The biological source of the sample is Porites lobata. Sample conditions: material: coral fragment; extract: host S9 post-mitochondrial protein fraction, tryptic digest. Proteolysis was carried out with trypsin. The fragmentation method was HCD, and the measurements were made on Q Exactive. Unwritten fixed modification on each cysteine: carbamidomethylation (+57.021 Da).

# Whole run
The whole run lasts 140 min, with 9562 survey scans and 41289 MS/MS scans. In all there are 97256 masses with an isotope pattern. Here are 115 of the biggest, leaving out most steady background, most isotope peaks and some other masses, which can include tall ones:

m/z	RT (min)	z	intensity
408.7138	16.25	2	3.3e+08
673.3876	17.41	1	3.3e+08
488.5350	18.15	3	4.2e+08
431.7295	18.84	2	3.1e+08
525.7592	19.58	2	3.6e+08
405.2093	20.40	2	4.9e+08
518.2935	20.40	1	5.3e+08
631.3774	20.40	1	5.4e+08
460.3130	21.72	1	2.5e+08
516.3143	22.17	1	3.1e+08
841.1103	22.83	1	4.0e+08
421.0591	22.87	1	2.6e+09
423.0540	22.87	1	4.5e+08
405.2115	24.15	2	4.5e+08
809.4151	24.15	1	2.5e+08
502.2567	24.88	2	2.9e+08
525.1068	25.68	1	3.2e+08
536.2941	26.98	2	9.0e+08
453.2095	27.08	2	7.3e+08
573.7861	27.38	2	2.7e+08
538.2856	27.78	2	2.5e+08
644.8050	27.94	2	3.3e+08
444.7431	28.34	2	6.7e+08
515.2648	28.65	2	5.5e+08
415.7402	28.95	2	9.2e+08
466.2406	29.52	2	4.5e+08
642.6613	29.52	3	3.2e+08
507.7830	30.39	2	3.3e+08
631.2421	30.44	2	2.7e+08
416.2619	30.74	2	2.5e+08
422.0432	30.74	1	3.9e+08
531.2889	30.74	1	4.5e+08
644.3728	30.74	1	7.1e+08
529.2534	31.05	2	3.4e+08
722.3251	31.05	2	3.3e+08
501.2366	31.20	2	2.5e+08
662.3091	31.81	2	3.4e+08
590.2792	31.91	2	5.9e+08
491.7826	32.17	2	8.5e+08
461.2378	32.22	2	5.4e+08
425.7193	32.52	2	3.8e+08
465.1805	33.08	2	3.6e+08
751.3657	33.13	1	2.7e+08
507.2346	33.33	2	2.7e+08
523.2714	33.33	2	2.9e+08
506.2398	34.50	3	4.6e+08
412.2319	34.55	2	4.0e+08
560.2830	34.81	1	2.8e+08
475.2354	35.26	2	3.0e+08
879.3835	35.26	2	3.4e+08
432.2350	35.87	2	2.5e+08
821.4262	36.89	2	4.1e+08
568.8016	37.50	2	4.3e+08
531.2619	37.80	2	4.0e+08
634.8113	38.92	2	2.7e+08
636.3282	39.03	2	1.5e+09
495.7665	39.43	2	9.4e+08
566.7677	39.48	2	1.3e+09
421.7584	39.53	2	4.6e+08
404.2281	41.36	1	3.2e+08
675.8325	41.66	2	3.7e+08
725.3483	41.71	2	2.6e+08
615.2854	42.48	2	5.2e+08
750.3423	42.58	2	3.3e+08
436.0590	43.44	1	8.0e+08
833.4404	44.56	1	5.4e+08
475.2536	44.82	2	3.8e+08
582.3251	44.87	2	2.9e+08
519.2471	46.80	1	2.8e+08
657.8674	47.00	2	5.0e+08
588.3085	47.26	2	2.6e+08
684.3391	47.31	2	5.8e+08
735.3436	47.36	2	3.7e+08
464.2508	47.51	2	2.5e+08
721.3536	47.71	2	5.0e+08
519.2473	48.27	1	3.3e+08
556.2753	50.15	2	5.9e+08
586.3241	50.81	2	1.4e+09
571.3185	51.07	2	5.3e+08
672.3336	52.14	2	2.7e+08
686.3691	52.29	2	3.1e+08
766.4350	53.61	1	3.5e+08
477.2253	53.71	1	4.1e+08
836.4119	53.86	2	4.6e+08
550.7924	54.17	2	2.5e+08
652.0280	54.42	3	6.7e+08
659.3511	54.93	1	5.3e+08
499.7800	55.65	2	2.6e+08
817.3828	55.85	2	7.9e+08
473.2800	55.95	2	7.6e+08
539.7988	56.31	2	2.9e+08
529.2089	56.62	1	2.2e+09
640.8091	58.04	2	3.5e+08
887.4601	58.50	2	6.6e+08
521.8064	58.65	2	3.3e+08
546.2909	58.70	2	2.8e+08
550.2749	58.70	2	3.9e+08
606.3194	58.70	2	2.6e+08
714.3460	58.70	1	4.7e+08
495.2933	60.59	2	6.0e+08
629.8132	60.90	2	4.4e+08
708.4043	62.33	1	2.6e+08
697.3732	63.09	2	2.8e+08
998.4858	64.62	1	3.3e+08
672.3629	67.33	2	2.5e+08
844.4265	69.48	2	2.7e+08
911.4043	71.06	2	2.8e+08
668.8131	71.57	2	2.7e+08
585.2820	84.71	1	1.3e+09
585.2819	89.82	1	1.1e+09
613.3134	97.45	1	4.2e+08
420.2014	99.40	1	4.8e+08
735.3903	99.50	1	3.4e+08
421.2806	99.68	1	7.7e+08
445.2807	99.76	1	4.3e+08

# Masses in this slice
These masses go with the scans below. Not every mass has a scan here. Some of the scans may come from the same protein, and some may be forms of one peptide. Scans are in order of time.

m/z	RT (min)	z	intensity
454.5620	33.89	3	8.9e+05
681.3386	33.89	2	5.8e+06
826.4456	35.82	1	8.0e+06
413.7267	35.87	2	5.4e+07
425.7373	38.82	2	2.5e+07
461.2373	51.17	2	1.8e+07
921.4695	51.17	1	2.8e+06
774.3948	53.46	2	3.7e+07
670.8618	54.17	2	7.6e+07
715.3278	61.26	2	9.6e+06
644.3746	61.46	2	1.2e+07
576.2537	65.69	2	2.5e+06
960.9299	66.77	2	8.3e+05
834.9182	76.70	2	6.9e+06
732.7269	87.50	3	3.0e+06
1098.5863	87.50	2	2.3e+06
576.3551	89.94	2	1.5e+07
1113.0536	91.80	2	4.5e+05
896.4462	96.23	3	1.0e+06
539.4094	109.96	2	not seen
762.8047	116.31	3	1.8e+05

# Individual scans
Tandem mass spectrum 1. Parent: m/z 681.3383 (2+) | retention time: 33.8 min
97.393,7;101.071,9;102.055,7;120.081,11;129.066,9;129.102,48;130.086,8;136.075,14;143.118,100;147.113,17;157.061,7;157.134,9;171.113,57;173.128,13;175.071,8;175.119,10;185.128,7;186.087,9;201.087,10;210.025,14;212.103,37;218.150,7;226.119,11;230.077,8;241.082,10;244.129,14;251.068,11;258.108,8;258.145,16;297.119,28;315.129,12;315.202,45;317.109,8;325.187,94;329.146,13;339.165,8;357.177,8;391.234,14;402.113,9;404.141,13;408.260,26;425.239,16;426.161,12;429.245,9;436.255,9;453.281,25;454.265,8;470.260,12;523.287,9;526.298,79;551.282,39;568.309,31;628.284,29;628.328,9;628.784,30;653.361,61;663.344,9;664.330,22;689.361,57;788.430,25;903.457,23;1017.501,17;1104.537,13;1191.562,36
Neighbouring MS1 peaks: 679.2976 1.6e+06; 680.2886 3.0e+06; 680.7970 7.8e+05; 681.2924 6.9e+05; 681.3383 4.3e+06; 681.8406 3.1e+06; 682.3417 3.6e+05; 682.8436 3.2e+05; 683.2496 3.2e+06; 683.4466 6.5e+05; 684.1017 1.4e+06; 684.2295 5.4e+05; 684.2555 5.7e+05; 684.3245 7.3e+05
Sequence: AVSSNDVYPNPAK
Estimated confidence: confident, 99%
Other contenders: none
From: Methyltransferase domain-containing protein (PLOB_00034783, A0ABN8P601)
Fragment ions: 129.10 -> y1-18; 130.09 -> y1-17; 136.08 -> imm Y; 143.12 -> a2; 147.11 -> y1; 171.11 -> b2; 218.15 -> y2; 258.15 -> b3; 315.20 -> y3; 317.11 -> int SND; 329.15 -> int NDV; 404.14 -> int SSND; 429.25 -> y4; 526.30 -> y5; 689.36 -> y6; 788.43 -> y7; 903.46 -> y8; 1017.50 -> y9; 1104.54 -> y10; 1191.56 -> y11

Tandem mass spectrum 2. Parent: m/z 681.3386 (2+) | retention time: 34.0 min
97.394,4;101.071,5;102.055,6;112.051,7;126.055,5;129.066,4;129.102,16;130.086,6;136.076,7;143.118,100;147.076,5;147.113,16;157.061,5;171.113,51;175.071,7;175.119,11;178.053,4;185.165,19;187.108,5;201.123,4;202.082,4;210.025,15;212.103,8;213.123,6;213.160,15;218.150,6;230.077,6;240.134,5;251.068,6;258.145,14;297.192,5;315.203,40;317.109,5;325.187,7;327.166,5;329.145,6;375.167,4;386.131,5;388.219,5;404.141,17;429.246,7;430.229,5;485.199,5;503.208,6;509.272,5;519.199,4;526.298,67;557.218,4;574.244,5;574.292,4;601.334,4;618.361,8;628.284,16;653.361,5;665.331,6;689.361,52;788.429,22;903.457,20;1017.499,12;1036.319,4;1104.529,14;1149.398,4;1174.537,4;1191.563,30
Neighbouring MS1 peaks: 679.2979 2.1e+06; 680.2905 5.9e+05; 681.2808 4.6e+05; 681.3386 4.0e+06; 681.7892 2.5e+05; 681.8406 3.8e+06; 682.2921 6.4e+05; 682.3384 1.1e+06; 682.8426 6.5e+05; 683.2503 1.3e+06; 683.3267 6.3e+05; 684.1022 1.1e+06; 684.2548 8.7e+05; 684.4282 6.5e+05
The same precursor as scan 1 and at about the same time. Recurring here: scan 1's y4, y5, y6, y7, y8, y9, y10 and y11.
Sequence: AVSSNDVYPNPAK
Estimated confidence: confident, 99%
Other contenders: none
From: Methyltransferase domain-containing protein (PLOB_00034783, A0ABN8P601)
Fragment ions: 129.10 -> y1-18; 130.09 -> y1-17; 136.08 -> imm Y; 143.12 -> a2; 147.08 -> int SS-28; 147.11 -> y1; 157.06 -> int SS-18; 171.11 -> b2; 175.07 -> int SS; 187.11 -> int VS; 201.12 -> y2-17; 202.08 -> int SN; 212.10 -> int PN; 218.15 -> y2; 230.08 -> int ND; 240.13 -> b3-18; 258.15 -> b3; 297.19 -> y3-18; 315.20 -> y3; 317.11 -> int SND; 327.17 -> b4-18; 329.15 -> int NDV; 375.17 -> int YPN; 404.14 -> int SSND; 429.25 -> y4; 509.27 -> y5-17; 526.30 -> y5; 557.22 -> b6-17; 574.24 -> b6; 689.36 -> y6; 788.43 -> y7; 903.46 -> y8; 1017.50 -> y9; 1104.53 -> y10; 1174.54 -> y11-17; 1191.56 -> y11

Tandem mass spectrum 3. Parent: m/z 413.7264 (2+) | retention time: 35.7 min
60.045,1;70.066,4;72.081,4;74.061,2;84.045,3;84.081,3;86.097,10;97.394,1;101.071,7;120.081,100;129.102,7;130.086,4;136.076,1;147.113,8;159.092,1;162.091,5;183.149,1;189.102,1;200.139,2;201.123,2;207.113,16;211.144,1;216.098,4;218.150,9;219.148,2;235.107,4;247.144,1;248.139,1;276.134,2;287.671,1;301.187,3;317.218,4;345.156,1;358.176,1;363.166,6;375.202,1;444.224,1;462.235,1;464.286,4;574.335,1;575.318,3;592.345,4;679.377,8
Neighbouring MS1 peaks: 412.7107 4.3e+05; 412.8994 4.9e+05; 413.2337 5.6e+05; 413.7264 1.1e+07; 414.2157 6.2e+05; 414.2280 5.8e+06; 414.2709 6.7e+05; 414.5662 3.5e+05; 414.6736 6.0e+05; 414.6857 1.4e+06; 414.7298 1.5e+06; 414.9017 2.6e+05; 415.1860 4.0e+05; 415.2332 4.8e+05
Sequence: FSQFVAK
Estimated confidence: confident, 99%
Other contenders: none
From: Cystatin domain-containing protein (PLOB_00044735, A0ABN8PKP4)
Fragment ions: 60.05 -> imm S; 72.08 -> imm V; 84.05 -> imm Q-17; 84.08 -> imm K-17; 101.07 -> imm Q; 120.08 -> imm F; 129.10 -> y1-18; 130.09 -> y1-17; 147.11 -> y1; 200.14 -> y2-18; 201.12 -> y2-17; 207.11 -> a2; 216.10 -> int SQ; 218.15 -> y2; 219.15 -> int FV-28; 235.11 -> b2; 247.14 -> int FV; 248.14 -> int QF-28; 276.13 -> int QF; 317.22 -> y3; 345.16 -> b3-18; 363.17 -> b3; 375.20 -> int QFV; 462.24 -> int SQFV; 464.29 -> y4; 575.32 -> y5-17; 592.35 -> y5; 679.38 -> y6

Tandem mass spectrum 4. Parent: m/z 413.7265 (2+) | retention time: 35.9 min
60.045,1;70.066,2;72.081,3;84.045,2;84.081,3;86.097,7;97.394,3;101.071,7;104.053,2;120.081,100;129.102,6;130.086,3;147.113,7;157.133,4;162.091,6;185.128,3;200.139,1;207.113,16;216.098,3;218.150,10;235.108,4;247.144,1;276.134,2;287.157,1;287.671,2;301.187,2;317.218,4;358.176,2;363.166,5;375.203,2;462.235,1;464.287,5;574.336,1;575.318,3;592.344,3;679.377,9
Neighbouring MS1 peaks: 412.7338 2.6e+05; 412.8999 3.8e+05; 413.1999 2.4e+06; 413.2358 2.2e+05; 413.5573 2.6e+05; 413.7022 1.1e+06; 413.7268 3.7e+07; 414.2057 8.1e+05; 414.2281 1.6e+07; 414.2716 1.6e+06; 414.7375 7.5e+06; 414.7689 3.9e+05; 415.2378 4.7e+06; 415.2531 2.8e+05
Same precursor as scan 3 and at about the same time. Recurring here: scan 3's b2, b3, y1, y2, y3, y4, y5 and y6.
Sequence: FSQFVAK
Estimated confidence: confident, 99%
Other contenders: none
From: Cystatin domain-containing protein (PLOB_00044735, A0ABN8PKP4)
Fragment ions: 60.05 -> imm S; 72.08 -> imm V; 84.05 -> imm Q-17; 84.08 -> imm K-17; 101.07 -> imm Q; 120.08 -> imm F; 129.10 -> y1-18; 130.09 -> y1-17; 147.11 -> y1; 200.14 -> y2-18; 207.11 -> a2; 216.10 -> int SQ; 218.15 -> y2; 235.11 -> b2; 247.14 -> int FV; 276.13 -> int QF; 317.22 -> y3; 363.17 -> b3; 375.20 -> int QFV; 462.24 -> int SQFV; 464.29 -> y4; 575.32 -> y5-17; 592.34 -> y5; 679.38 -> y6

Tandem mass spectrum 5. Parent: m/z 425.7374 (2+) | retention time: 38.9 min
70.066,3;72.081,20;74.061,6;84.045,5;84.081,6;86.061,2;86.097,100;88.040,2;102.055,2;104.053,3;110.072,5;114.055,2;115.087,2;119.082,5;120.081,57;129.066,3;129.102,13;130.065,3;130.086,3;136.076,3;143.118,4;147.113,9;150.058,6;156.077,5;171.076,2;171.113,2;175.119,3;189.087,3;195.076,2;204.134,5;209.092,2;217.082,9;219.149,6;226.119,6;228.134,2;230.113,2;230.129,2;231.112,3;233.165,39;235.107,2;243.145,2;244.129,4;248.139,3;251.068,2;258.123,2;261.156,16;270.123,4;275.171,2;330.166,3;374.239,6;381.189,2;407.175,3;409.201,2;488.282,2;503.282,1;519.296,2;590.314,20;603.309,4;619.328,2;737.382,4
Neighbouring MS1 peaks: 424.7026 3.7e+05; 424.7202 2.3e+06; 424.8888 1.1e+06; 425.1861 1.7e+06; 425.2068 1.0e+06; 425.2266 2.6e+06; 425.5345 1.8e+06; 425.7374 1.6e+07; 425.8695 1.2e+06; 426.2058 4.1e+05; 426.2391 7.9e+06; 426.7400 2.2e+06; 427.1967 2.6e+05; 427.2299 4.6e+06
Sequence: LFDTINK
Estimated confidence: possible, 50%
Other contenders: AYELLNK [unlikely, 10%]
The evidence is split between these peptides.
Fragment ions under the best match: 74.06 -> imm T; 84.08 -> imm K-17; 86.10 -> imm L/I; 88.04 -> imm D; 120.08 -> imm F; 129.10 -> y1-18; 130.09 -> y1-17; 147.11 -> y1; 189.09 -> int DT-28; 217.08 -> int DT; 228.13 -> int IN; 233.17 -> a2; 243.15 -> y2-18; 244.13 -> y2-17; 261.16 -> b2; 330.17 -> int DTI; 374.24 -> y3; 590.31 -> b5; 737.38 -> y6

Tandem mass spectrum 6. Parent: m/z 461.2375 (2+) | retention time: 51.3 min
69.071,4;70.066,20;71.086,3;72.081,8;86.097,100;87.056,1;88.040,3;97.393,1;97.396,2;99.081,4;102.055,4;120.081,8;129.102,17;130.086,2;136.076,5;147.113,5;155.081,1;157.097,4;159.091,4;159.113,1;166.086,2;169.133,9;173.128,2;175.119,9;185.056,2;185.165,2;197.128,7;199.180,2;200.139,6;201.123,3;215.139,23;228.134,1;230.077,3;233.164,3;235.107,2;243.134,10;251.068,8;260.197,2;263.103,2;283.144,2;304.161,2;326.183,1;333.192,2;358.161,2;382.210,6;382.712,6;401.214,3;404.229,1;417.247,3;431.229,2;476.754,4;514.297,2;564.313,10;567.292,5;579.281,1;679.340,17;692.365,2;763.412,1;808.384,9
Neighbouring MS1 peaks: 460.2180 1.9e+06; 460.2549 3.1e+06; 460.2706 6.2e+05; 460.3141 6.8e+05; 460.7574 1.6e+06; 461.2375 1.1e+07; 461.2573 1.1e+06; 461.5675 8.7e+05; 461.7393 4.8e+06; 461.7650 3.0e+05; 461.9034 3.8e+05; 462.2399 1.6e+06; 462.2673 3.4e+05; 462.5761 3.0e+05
Sequence: IEDFLER
Estimated confidence: confident, 98%
Other contenders: none
From: Small ribosomal subunit protein uS4 (PLOB_00035779, A0ABN8N0D0)
Fragment ions: 86.10 -> imm L/I; 88.04 -> imm D; 102.06 -> imm E; 120.08 -> imm F; 175.12 -> y1; 215.14 -> a2; 235.11 -> int DF-28; 243.13 -> b2; 263.10 -> int DF; 304.16 -> y2; 358.16 -> b3; 417.25 -> y3; 564.31 -> y4; 679.34 -> y5; 808.38 -> y6

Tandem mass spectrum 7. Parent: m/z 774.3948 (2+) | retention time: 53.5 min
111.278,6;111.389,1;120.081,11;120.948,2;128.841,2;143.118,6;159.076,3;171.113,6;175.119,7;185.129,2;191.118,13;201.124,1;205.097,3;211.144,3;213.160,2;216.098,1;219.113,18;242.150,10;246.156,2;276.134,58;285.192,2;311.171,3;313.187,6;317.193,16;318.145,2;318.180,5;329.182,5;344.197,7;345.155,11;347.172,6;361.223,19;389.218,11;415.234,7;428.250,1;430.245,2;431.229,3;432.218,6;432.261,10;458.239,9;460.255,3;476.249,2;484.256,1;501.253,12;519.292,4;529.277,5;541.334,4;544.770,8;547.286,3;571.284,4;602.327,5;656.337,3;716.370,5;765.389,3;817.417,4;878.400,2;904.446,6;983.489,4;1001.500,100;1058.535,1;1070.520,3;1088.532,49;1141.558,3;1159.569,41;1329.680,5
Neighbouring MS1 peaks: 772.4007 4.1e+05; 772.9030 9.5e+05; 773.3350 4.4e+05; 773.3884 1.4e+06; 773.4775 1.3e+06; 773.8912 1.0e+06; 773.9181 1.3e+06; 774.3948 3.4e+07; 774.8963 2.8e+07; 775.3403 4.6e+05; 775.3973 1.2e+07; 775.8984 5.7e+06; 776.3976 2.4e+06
Sequence: AFGLASPSTNGIDAAR
Estimated confidence: confident, 99%
Other contenders: none
From: GH18 domain-containing protein (PLOB_00008821, A0ABN8QN64)
Fragment ions: 120.08 -> imm F; 143.12 -> int GL-28; 159.08 -> int AS; 171.11 -> int GL; 175.12 -> y1; 185.13 -> int LA; 191.12 -> a2; 205.10 -> int FG; 216.10 -> int TN; 219.11 -> b2; 242.15 -> int GLA; 246.16 -> y2; 276.13 -> b3; 317.19 -> y3; 318.18 -> int FGL; 329.18 -> int GLAS; 361.22 -> a4; 389.22 -> b4; 432.22 -> y4; 432.26 -> a5; 460.26 -> b5; 501.25 -> y10^2+; 519.29 -> a6; 529.28 -> b6-18; 544.77 -> y11^2+; 547.29 -> b6; 571.28 -> y12-18^2+; 602.33 -> y6; 656.34 -> y14-18^2+; 716.37 -> y7; 765.39 -> p-18^2+; 817.42 -> y8; 904.45 -> y9; 983.49 -> y10-18; 1001.50 -> y10; 1070.52 -> y11-18; 1088.53 -> y11; 1141.56 -> y12-18; 1159.57 -> y12; 1329.68 -> y14

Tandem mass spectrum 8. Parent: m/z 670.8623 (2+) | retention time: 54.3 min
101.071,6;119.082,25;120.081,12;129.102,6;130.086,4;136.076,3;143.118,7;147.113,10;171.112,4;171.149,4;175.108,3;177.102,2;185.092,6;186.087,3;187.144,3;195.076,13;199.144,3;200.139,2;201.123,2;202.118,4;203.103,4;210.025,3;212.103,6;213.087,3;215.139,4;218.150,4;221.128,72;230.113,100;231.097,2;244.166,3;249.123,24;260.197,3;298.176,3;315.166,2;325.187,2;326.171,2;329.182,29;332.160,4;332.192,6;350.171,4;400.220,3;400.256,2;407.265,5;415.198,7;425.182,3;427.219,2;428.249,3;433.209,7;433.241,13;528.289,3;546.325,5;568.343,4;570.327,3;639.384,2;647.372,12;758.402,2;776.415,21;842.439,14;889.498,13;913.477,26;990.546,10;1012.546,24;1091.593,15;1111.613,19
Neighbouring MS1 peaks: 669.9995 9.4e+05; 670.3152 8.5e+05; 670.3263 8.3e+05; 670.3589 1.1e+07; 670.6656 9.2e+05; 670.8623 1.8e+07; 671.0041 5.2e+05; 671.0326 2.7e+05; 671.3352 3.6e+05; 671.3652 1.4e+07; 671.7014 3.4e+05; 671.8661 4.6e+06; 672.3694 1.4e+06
Sequence: TQVVAGTNYFIK
Estimated confidence: confident, 98%
Other contenders: none
From: Cystatin domain-containing protein (PLOB_00044735, A0ABN8PKP4)
Fragment ions: 101.07 -> imm Q; 120.08 -> imm F; 129.10 -> y1-18; 130.09 -> y1-17; 136.08 -> imm Y; 143.12 -> int VA-28; 147.11 -> y1; 171.11 -> int VA; 171.15 -> int VV-28; 199.14 -> int VV; 202.12 -> a2; 212.10 -> b2-18; 213.09 -> b2-17; 230.11 -> b2; 260.20 -> y2; 329.18 -> b3; 400.26 -> a4; 407.27 -> y3; 425.18 -> int NYF; 428.25 -> b4; 570.33 -> y4; 842.44 -> y7; 913.48 -> y8; 1012.55 -> y9; 1111.61 -> y10
Probably co-isolated: TFTTIETITNAK/2 at m/z 670.36, with 218.15 -> y2; 249.12 -> b2; 332.19 -> y3; 350.17 -> b3; 433.24 -> y4; 546.33 -> y5; 647.37 -> y6; 776.42 -> y7; 889.50 -> y8; 990.55 -> y9; 1091.59 -> y10

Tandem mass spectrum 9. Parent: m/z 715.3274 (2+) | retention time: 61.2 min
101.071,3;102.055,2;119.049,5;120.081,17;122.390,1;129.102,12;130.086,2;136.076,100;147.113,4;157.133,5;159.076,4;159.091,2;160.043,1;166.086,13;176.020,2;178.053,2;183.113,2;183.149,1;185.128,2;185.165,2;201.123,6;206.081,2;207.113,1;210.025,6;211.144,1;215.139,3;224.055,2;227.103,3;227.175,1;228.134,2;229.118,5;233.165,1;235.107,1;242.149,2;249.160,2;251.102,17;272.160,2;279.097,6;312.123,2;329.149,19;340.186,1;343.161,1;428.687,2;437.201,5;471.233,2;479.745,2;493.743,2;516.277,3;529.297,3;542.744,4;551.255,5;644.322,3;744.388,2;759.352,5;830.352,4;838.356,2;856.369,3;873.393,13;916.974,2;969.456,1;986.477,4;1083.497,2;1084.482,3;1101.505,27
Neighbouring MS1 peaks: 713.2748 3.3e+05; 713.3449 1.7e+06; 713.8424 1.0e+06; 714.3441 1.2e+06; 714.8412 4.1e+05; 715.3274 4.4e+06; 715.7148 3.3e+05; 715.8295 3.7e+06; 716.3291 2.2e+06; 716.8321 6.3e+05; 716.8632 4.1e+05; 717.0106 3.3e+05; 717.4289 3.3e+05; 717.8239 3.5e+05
Sequence: TGLKEDDNLDYF
Estimated confidence: confident, 99%
Other contenders: none
From: Cystatin domain-containing protein (PLOB_00044735, A0ABN8PKP4)
Fragment ions: 102.06 -> imm E; 120.08 -> imm F; 136.08 -> imm Y; 159.08 -> b2; 166.09 -> y1; 201.12 -> int LD-28; 228.13 -> int NL; 229.12 -> int LD; 251.10 -> int DY-28; 272.16 -> b3; 279.10 -> int DY; 329.15 -> y2; 343.16 -> int DNL; 428.69 -> b8-17^2+; 437.20 -> b8^2+; 493.74 -> b9^2+; 529.30 -> b5; 542.74 -> b10-17^2+; 551.26 -> b10^2+; 644.32 -> b6; 759.35 -> b7; 856.37 -> b8-17; 873.39 -> b8; 969.46 -> b9-17; 986.48 -> b9; 1083.50 -> b10-18; 1084.48 -> b10-17; 1101.51 -> b10

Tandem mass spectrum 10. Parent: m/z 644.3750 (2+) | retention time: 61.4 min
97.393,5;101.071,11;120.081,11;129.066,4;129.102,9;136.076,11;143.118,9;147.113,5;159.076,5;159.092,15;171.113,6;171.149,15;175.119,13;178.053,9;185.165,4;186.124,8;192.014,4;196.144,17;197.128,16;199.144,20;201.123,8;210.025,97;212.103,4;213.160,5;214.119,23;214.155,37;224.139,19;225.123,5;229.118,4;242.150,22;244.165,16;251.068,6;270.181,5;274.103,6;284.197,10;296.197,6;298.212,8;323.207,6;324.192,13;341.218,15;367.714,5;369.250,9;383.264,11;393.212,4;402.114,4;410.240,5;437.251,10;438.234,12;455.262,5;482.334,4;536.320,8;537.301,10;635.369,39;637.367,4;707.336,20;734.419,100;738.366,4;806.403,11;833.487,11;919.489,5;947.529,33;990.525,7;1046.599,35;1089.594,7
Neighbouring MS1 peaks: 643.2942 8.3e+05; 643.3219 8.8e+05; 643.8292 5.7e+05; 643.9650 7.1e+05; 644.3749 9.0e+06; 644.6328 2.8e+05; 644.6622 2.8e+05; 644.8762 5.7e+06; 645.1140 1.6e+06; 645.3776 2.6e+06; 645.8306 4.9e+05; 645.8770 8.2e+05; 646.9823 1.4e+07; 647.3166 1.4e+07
Sequence: QLVNVPSYIVR
Estimated confidence: confident, 99%
Other contenders: none
From: Small ribosomal subunit protein uS4 (PLOB_00035779, A0ABN8N0D0)
Fragment ions: 101.07 -> a1; 136.08 -> imm Y; 175.12 -> y1; 185.17 -> int LV-28; 186.12 -> int VN-28; 197.13 -> int VP; 213.16 -> int LV; 214.12 -> int VN; 214.16 -> a2; 224.14 -> b2-18; 225.12 -> b2-17; 242.15 -> b2; 323.21 -> b3-18; 324.19 -> b3-17; 341.22 -> b3; 367.71 -> y6^2+; 410.24 -> int VNVP; 437.25 -> b4-18; 438.23 -> b4-17; 455.26 -> b4; 536.32 -> b5-18; 537.30 -> b5-17; 635.37 -> p-18^2+; 637.37 -> y5; 734.42 -> y6; 833.49 -> y7; 947.53 -> y8; 1046.60 -> y9

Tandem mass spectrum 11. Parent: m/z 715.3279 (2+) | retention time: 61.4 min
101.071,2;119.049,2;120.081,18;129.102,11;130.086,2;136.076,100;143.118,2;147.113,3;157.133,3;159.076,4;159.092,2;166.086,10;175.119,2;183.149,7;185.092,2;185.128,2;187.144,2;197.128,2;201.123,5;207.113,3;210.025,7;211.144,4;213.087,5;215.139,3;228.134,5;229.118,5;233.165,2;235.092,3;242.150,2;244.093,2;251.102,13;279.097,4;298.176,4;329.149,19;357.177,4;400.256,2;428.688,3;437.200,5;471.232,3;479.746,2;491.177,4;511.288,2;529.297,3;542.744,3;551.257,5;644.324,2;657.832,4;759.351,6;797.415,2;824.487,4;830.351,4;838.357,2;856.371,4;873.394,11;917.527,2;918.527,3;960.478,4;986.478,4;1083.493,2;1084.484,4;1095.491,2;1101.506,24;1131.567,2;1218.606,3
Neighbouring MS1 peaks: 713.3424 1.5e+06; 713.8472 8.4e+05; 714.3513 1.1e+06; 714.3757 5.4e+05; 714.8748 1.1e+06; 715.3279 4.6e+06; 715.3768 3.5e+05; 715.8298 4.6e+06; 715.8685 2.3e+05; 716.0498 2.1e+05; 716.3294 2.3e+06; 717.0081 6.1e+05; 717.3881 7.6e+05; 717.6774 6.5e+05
Same precursor as scan 9 and at about the same time. Recurring here: that scan's b7, b8, b8^2+, b9, b10, b10^2+, y1 and y2.
Sequence: TGLKEDDNLDYF
Estimated confidence: confident, 99%
Other contenders: none
From: Cystatin domain-containing protein (PLOB_00044735, A0ABN8PKP4)
Fragment ions: 120.08 -> imm F; 136.08 -> imm Y; 159.08 -> b2; 166.09 -> y1; 201.12 -> int LD-28; 228.13 -> int NL; 229.12 -> int LD; 251.10 -> int DY-28; 279.10 -> int DY; 329.15 -> y2; 400.26 -> b4; 428.69 -> b8-17^2+; 437.20 -> b8^2+; 511.29 -> b5-18; 529.30 -> b5; 542.74 -> b10-17^2+; 551.26 -> b10^2+; 644.32 -> b6; 759.35 -> b7; 856.37 -> b8-17; 873.39 -> b8; 986.48 -> b9; 1083.49 -> b10-18; 1084.48 -> b10-17; 1101.51 -> b10

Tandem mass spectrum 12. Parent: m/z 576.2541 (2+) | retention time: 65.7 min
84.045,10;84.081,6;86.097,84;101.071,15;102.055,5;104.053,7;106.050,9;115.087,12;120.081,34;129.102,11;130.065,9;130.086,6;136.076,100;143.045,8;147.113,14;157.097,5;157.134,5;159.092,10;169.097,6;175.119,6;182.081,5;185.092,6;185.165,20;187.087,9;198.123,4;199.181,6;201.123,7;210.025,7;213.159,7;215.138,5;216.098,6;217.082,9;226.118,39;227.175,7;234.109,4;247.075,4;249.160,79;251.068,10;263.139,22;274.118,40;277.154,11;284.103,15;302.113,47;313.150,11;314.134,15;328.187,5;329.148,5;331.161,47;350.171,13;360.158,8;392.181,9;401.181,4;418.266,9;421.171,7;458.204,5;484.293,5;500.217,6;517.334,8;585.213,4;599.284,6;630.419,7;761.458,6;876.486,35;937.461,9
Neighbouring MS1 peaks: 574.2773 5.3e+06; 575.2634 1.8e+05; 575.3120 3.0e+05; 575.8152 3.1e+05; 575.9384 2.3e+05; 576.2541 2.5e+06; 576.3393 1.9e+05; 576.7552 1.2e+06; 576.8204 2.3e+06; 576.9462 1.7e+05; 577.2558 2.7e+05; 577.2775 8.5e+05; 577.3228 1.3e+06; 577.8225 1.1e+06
Sequence: DWVGFDTPQS
Estimated confidence: confident, 99%
Other contenders: none
From: GH18 domain-containing protein (PLOB_00008821, A0ABN8QN64)
Fragment ions: 84.05 -> imm Q-17; 101.07 -> imm Q; 106.05 -> y1; 120.08 -> imm F; 159.09 -> imm W; 216.10 -> y2-18; 217.08 -> y2-17; 234.11 -> y2; 274.12 -> a2; 284.10 -> b2-18; 302.11 -> b2; 313.15 -> y3-18; 314.13 -> y3-17; 331.16 -> y3; 401.18 -> b3; 421.17 -> int GFDT; 458.20 -> b4

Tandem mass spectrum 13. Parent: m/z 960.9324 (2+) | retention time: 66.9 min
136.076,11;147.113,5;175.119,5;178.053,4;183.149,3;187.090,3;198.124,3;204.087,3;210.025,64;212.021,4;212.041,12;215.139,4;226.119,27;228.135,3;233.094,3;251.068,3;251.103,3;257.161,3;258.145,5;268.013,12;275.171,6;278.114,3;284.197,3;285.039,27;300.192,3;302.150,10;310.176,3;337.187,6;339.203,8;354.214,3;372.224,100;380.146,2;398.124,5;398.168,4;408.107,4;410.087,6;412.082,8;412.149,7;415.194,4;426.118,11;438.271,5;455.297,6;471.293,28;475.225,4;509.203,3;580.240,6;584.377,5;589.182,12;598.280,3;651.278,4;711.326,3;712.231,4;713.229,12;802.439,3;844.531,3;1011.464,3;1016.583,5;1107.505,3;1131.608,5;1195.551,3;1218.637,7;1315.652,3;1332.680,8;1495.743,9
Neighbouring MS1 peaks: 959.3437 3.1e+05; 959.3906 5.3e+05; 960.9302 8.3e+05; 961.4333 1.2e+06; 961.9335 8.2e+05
Sequence: no peptide assigned

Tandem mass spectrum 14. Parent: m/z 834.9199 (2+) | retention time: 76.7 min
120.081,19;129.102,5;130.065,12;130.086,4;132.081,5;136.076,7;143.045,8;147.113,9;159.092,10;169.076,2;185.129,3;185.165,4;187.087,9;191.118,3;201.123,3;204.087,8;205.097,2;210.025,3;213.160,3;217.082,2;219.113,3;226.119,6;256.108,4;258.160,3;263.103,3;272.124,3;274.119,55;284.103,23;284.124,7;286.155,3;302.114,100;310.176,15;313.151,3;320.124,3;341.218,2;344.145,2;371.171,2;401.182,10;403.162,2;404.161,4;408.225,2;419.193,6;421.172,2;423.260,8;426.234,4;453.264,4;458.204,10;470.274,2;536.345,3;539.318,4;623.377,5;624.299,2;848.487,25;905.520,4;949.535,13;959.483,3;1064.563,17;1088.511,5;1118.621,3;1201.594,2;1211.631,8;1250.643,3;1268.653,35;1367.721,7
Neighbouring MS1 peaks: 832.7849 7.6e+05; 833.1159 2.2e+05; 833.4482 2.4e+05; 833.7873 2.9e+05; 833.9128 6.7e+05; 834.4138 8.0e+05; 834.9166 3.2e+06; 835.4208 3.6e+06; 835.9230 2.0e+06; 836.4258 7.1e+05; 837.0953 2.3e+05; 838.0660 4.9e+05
Relative to scan 12, the neutral mass is about 517.33 Da heavier. The peaks in common include scan 12's b2, b3 and b4. Moved by the same mass: that scan's y1 to 623.38 (y5 here), y3 to 848.49 (y7 here).
Sequence: DWVGFDTPQSLIYK
Estimated confidence: confident, 99%
Other contenders: none
From: GH18 domain-containing protein (PLOB_00008821, A0ABN8QN64)
Fragment ions: 120.08 -> imm F; 129.10 -> y1-18; 130.09 -> y1-17; 136.08 -> imm Y; 147.11 -> y1; 159.09 -> imm W; 201.12 -> int SL; 205.10 -> int GF; 217.08 -> int DT; 226.12 -> int PQ; 258.16 -> int WV-28; 263.10 -> int FD; 274.12 -> a2; 284.10 -> b2-18; 286.16 -> int WV; 302.11 -> b2; 310.18 -> y2; 313.15 -> int PQS; 320.12 -> int GFD; 401.18 -> b3; 419.19 -> int VGFD; 421.17 -> int GFDT; 423.26 -> y3; 426.23 -> int PQSL; 458.20 -> b4; 536.35 -> y4; 539.32 -> int PQSLI; 623.38 -> y5; 848.49 -> y7; 949.54 -> y8; 1064.56 -> y9; 1211.63 -> y10; 1250.64 -> y11-18; 1268.65 -> y11; 1367.72 -> y12

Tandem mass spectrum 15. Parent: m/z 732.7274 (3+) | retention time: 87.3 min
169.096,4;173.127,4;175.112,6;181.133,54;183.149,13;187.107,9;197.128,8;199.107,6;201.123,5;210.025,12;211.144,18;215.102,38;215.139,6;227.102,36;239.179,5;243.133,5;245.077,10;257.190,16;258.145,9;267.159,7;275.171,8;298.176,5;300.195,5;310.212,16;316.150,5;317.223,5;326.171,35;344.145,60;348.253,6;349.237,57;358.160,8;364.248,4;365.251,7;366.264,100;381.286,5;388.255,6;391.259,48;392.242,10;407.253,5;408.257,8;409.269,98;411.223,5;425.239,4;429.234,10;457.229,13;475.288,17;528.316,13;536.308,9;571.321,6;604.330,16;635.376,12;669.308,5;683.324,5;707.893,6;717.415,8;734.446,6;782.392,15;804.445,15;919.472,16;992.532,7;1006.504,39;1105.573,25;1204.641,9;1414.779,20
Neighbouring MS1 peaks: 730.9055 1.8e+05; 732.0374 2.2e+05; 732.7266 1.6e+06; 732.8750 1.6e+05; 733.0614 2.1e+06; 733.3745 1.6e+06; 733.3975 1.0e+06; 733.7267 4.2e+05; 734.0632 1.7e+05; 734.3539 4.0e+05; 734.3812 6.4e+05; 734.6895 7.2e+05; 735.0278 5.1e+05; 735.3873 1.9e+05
Sequence: VDEIPEVPLVVSDSIESLQK
Estimated confidence: confident, 99%
Other contenders: none
From: Large ribosomal subunit protein uL4 C-terminal domain-containing protein (PLOB_00042153, A0ABN8PFG5)
Fragment ions: 187.11 -> a2; 215.10 -> b2; 258.15 -> y2-17; 275.17 -> y2; 310.21 -> int VPL; 316.15 -> a3; 326.17 -> int PEV; 344.15 -> b3; 358.16 -> int DEI; 388.26 -> y3; 429.23 -> a4; 457.23 -> b4; 475.29 -> y4; 536.31 -> int PEVPL; 604.33 -> y5; 635.38 -> int PEVPLV; 683.32 -> b6; 707.89 -> y13^2+; 717.42 -> y6; 782.39 -> b7; 804.45 -> y7; 919.47 -> y8; 992.53 -> b9; 1006.50 -> y9; 1105.57 -> y10; 1204.64 -> y11; 1414.78 -> y13

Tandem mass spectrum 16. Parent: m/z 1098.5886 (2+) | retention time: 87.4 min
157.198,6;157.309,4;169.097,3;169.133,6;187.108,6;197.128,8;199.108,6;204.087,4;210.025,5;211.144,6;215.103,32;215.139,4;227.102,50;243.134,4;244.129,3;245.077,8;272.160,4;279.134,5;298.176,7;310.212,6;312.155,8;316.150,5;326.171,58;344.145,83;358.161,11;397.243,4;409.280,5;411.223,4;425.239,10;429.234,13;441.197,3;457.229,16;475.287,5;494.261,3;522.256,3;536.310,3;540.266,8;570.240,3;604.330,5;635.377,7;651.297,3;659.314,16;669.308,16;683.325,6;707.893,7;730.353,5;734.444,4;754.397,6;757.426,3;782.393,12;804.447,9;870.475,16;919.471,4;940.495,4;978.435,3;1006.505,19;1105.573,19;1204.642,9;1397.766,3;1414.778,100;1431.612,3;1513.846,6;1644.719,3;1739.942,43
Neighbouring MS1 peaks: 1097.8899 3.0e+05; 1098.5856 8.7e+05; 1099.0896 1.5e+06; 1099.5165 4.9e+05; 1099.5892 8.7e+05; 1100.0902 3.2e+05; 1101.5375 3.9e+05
The same neutral mass as scan 15, at another charge and at about the same time. The peaks in common include that scan's y5, y7, y8, y9, y10, y11, y13 and y13^2+.
Sequence: VDEIPEVPLVVSDSIESLQK
Estimated confidence: confident, 99%
Other contenders: none
From: Large ribosomal subunit protein uL4 C-terminal domain-containing protein (PLOB_00042153, A0ABN8PFG5)
Fragment ions: 169.13 -> int VP-28; 187.11 -> a2; 197.13 -> int VP; 199.11 -> int PE-28; 211.14 -> int IP; 215.10 -> b2; 215.14 -> int EI-28; 227.10 -> int PE; 243.13 -> int EI; 245.08 -> int DE; 310.21 -> int VPL; 316.15 -> a3; 326.17 -> int PEV; 344.15 -> b3; 358.16 -> int DEI; 409.28 -> int VPLV; 429.23 -> a4; 457.23 -> b4; 475.29 -> y4; 536.31 -> int PEVPL; 604.33 -> y5; 635.38 -> int PEVPLV; 683.33 -> b6; 707.89 -> y13^2+; 754.40 -> a7; 757.43 -> y14^2+; 782.39 -> b7; 804.45 -> y7; 870.48 -> y16^2+; 919.47 -> y8; 1006.51 -> y9; 1105.57 -> y10; 1204.64 -> y11; 1414.78 -> y13; 1513.85 -> y14; 1739.94 -> y16

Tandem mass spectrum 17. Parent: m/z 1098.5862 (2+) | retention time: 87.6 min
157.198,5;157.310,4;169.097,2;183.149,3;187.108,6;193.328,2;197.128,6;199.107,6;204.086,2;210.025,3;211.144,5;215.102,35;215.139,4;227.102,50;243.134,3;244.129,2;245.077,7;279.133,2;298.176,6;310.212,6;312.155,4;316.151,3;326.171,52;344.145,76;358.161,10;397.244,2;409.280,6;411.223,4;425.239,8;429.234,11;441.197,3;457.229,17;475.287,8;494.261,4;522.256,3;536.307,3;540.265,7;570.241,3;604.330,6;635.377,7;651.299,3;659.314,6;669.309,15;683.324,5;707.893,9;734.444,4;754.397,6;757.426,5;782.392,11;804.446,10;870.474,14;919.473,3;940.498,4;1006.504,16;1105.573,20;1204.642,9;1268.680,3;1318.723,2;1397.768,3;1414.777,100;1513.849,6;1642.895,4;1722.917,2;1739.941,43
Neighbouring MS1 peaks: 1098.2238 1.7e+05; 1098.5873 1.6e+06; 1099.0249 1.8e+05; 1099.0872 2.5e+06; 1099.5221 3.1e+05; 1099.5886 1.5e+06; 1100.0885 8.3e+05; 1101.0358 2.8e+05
The same neutral mass as scan 15, at another charge and at about the same time. The peaks in common include that scan's y5, y7, y8, y9, y10, y11, y13 and y13^2+.
Sequence: VDEIPEVPLVVSDSIESLQK
Estimated confidence: confident, 99%
Other contenders: none
From: Large ribosomal subunit protein uL4 C-terminal domain-containing protein (PLOB_00042153, A0ABN8PFG5)
Fragment ions: 183.15 -> int IP-28; 187.11 -> a2; 197.13 -> int VP; 199.11 -> int PE-28; 211.14 -> int IP; 215.10 -> b2; 215.14 -> int EI-28; 227.10 -> int PE; 243.13 -> int EI; 245.08 -> int DE; 310.21 -> int VPL; 316.15 -> a3; 326.17 -> int PEV; 344.15 -> b3; 358.16 -> int DEI; 409.28 -> int VPLV; 429.23 -> a4; 457.23 -> b4; 475.29 -> y4; 536.31 -> int PEVPL; 604.33 -> y5; 635.38 -> int PEVPLV; 683.32 -> b6; 707.89 -> y13^2+; 754.40 -> a7; 757.43 -> y14^2+; 782.39 -> b7; 804.45 -> y7; 870.47 -> y16^2+; 919.47 -> y8; 1006.50 -> y9; 1105.57 -> y10; 1204.64 -> y11; 1414.78 -> y13; 1513.85 -> y14; 1642.90 -> y15; 1722.92 -> y16-17; 1739.94 -> y16

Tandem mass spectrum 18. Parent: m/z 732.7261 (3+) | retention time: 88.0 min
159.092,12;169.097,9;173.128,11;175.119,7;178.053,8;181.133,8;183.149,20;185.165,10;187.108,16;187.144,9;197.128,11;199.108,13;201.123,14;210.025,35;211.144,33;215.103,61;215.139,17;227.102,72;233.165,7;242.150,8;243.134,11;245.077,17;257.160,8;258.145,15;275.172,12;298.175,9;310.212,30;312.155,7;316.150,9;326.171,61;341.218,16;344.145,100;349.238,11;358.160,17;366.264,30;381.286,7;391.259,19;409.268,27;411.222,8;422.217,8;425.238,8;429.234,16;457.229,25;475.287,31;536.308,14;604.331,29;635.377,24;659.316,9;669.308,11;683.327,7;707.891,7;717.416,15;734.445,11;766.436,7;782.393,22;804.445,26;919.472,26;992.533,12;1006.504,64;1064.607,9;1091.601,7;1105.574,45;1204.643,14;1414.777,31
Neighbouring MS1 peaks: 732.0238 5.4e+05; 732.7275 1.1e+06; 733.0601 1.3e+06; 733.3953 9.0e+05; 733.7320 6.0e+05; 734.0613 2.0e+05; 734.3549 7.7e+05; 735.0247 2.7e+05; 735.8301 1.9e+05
Same neutral mass as scan 17, at another charge and at about the same time. Shared peaks include scan 17's y5, y7, y8, y9, y10, y11, y13 and y13^2+.
Sequence: VDEIPEVPLVVSDSIESLQK
Estimated confidence: confident, 99%
Other contenders: none
From: Large ribosomal subunit protein uL4 C-terminal domain-containing protein (PLOB_00042153, A0ABN8PFG5)
Fragment ions: 173.13 -> int SI-28; 183.15 -> int IP-28; 187.11 -> a2; 197.13 -> int VP; 199.11 -> int PE-28; 201.12 -> int SI; 211.14 -> int IP; 215.10 -> b2; 215.14 -> int EI-28; 227.10 -> int PE; 242.15 -> int LQ; 243.13 -> int EI; 245.08 -> int DE; 257.16 -> y2-18; 258.15 -> y2-17; 275.17 -> y2; 310.21 -> int VPL; 316.15 -> a3; 326.17 -> int PEV; 344.15 -> b3; 358.16 -> int DEI; 429.23 -> a4; 457.23 -> b4; 475.29 -> y4; 536.31 -> int PEVPL; 604.33 -> y5; 635.38 -> int PEVPLV; 683.33 -> b6; 707.89 -> y13^2+; 717.42 -> y6; 782.39 -> b7; 804.45 -> y7; 919.47 -> y8; 992.53 -> b9; 1006.50 -> y9; 1091.60 -> b10; 1105.57 -> y10; 1204.64 -> y11; 1414.78 -> y13

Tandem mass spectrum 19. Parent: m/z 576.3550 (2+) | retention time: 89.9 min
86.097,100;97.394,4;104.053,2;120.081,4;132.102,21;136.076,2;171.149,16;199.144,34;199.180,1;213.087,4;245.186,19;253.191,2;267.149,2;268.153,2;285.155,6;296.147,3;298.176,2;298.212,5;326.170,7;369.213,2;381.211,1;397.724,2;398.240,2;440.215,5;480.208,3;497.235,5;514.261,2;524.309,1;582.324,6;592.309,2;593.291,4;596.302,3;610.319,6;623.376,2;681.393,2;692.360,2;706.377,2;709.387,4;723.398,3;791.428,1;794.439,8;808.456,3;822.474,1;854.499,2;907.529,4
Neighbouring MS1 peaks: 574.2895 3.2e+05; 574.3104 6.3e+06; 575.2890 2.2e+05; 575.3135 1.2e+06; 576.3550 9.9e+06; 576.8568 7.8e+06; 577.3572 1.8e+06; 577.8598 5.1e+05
Sequence: unassigned

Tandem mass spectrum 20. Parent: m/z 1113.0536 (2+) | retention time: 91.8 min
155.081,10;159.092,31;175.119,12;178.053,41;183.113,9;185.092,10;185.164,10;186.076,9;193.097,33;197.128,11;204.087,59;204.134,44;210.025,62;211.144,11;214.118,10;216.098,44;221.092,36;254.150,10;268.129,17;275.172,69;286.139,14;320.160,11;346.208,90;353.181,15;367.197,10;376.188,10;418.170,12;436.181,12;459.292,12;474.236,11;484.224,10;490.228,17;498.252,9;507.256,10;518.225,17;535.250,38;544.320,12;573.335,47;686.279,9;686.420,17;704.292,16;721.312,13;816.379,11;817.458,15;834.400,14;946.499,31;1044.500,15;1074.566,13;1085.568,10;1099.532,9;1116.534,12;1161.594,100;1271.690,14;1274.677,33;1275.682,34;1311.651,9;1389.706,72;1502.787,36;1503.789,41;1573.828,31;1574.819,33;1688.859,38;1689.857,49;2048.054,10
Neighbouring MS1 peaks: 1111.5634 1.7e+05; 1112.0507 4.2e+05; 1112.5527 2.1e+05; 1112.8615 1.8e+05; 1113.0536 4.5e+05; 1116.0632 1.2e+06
Sequence: GYTNVDALDISQEMLNLAAGK selected as M+2
Estimated confidence: confident, 99%
Other contenders: none
From: Methyltransferase domain-containing protein (PLOB_00034783, A0ABN8P601)
Fragment ions: 193.10 -> a2; 204.13 -> y2; 214.12 -> int NV; 216.10 -> int TN; 221.09 -> b2; 275.17 -> y3; 286.14 -> int VDA; 346.21 -> y4; 418.17 -> b4-18; 436.18 -> b4; 459.29 -> y5; 507.26 -> a5; 518.23 -> b5-17; 535.25 -> b5; 573.34 -> y6; 686.42 -> y7; 704.29 -> b7-17; 721.31 -> b7; 817.46 -> y8; 834.40 -> b8; 946.50 -> y9; 1044.50 -> b10-18; 1074.57 -> y10; 1161.59 -> y11; 1274.68 -> y12; 1275.68 -> y12 isotope; 1389.71 -> y13; 1502.79 -> y14; 1503.79 -> y14 isotope; 1573.83 -> y15; 1574.82 -> y15 isotope; 1688.86 -> y16; 1689.86 -> y16 isotope

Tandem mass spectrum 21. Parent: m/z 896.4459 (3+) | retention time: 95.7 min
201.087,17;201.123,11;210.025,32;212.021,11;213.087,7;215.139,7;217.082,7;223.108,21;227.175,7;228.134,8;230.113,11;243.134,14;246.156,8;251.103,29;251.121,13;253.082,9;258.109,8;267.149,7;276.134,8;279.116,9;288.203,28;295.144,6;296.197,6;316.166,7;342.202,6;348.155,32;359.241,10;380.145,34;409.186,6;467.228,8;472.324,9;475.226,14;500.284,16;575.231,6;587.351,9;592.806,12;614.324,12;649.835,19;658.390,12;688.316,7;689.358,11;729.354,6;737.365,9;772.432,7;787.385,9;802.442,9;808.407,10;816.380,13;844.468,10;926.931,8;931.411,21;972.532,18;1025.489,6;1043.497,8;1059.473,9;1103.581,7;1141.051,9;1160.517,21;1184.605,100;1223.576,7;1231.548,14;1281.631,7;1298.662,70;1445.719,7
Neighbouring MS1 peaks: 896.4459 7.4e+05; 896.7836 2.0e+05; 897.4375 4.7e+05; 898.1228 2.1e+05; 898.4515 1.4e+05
Sequence: unknown
Part of the spectrum fits: AEFFNPDQWADLLAR/2 at m/z 896.94, with 201.09 -> b2; 246.16 -> y2; 348.16 -> b3; 359.24 -> y3; 472.32 -> y4; 587.35 -> y5; 658.39 -> y6; 844.47 -> y7; 972.53 -> y8; 1184.61 -> y10; 1445.72 -> y12

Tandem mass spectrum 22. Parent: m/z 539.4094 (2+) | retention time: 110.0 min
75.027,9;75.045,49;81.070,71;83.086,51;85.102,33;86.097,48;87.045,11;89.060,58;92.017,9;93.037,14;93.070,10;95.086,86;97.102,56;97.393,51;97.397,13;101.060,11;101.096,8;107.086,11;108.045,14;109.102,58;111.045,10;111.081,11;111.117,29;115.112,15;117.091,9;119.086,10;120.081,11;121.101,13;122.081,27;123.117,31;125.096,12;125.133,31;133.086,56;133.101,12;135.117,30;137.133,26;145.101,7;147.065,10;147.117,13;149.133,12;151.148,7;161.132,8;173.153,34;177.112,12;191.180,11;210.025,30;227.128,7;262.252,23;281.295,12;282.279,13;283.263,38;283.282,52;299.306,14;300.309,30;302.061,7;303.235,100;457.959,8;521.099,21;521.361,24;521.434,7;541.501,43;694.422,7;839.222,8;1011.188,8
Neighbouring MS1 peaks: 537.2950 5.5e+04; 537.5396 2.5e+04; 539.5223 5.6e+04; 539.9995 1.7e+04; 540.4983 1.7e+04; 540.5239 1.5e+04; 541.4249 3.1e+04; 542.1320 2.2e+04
Sequence: unassigned

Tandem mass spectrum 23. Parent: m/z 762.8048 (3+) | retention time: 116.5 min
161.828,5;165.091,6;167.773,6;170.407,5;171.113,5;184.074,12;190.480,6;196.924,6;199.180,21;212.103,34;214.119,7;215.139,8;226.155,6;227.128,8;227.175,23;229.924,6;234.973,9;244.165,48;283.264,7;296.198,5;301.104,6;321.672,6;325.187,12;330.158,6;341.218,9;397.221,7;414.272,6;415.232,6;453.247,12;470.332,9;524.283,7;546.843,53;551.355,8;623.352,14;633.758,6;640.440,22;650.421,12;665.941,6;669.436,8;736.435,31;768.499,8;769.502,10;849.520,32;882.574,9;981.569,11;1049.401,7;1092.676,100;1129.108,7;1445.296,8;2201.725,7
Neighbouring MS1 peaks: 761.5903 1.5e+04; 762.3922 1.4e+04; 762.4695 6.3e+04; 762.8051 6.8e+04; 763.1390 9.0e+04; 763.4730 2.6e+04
Sequence: not identified

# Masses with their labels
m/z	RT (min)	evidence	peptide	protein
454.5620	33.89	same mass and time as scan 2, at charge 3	AVSSNDVYPNPAK	Methyltransferase domain-containing protein (A0ABN8P601)
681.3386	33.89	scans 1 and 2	AVSSNDVYPNPAK	Methyltransferase domain-containing protein (A0ABN8P601)
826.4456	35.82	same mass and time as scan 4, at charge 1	FSQFVAK	Cystatin domain-containing protein (A0ABN8PKP4)
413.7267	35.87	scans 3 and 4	FSQFVAK	Cystatin domain-containing protein (A0ABN8PKP4)
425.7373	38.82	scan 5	LFDTINK (only a guess)	-
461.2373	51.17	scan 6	IEDFLER	Small ribosomal subunit protein uS4 (A0ABN8N0D0)
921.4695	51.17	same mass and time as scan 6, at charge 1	IEDFLER	Small ribosomal subunit protein uS4 (A0ABN8N0D0)
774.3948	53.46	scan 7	AFGLASPSTNGIDAAR	GH18 domain-containing protein (A0ABN8QN64)
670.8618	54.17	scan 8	TQVVAGTNYFIK	Cystatin domain-containing protein (A0ABN8PKP4)
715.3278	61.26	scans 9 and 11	TGLKEDDNLDYF	Cystatin domain-containing protein (A0ABN8PKP4)
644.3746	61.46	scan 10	QLVNVPSYIVR	Small ribosomal subunit protein uS4 (A0ABN8N0D0)
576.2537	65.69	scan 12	DWVGFDTPQS	GH18 domain-containing protein (A0ABN8QN64)
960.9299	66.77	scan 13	unlabelled	-
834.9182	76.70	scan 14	DWVGFDTPQSLIYK	GH18 domain-containing protein (A0ABN8QN64)
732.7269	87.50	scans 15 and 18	VDEIPEVPLVVSDSIESLQK	Large ribosomal subunit protein uL4 C-terminal domain-containing protein (A0ABN8PFG5)
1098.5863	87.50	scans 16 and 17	VDEIPEVPLVVSDSIESLQK	Large ribosomal subunit protein uL4 C-terminal domain-containing protein (A0ABN8PFG5)
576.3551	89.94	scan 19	unlabelled	-
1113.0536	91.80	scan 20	GYTNVDALDISQEMLNLAAGK selected as M+2	Methyltransferase domain-containing protein (A0ABN8P601)
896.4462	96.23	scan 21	unlabelled	-
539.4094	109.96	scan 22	unlabelled	-
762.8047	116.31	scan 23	unlabelled	-

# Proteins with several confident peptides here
- Scans 1, 2 and 20: 2 peptides of Methyltransferase domain-containing protein (PLOB_00034783, A0ABN8P601). These scans cover residues 56-68 and 90-110 of its 226 residues.
- Scans 3, 4, 8, 9 and 11: 3 peptides of Cystatin domain-containing protein (PLOB_00044735, A0ABN8PKP4). These scans cover residues 36-42, 46-57 and 88-99 of its 99 residues.
- Scans 6 and 10: 2 peptides of Small ribosomal subunit protein uS4 (PLOB_00035779, A0ABN8N0D0). These scans cover residues 136-142 and 174-184 of its 228 residues.
- Scans 7, 12 and 14: 3 peptides of GH18 domain-containing protein (PLOB_00008821, A0ABN8QN64). These scans cover residues 279-294 and 339-352 of its 500 residues.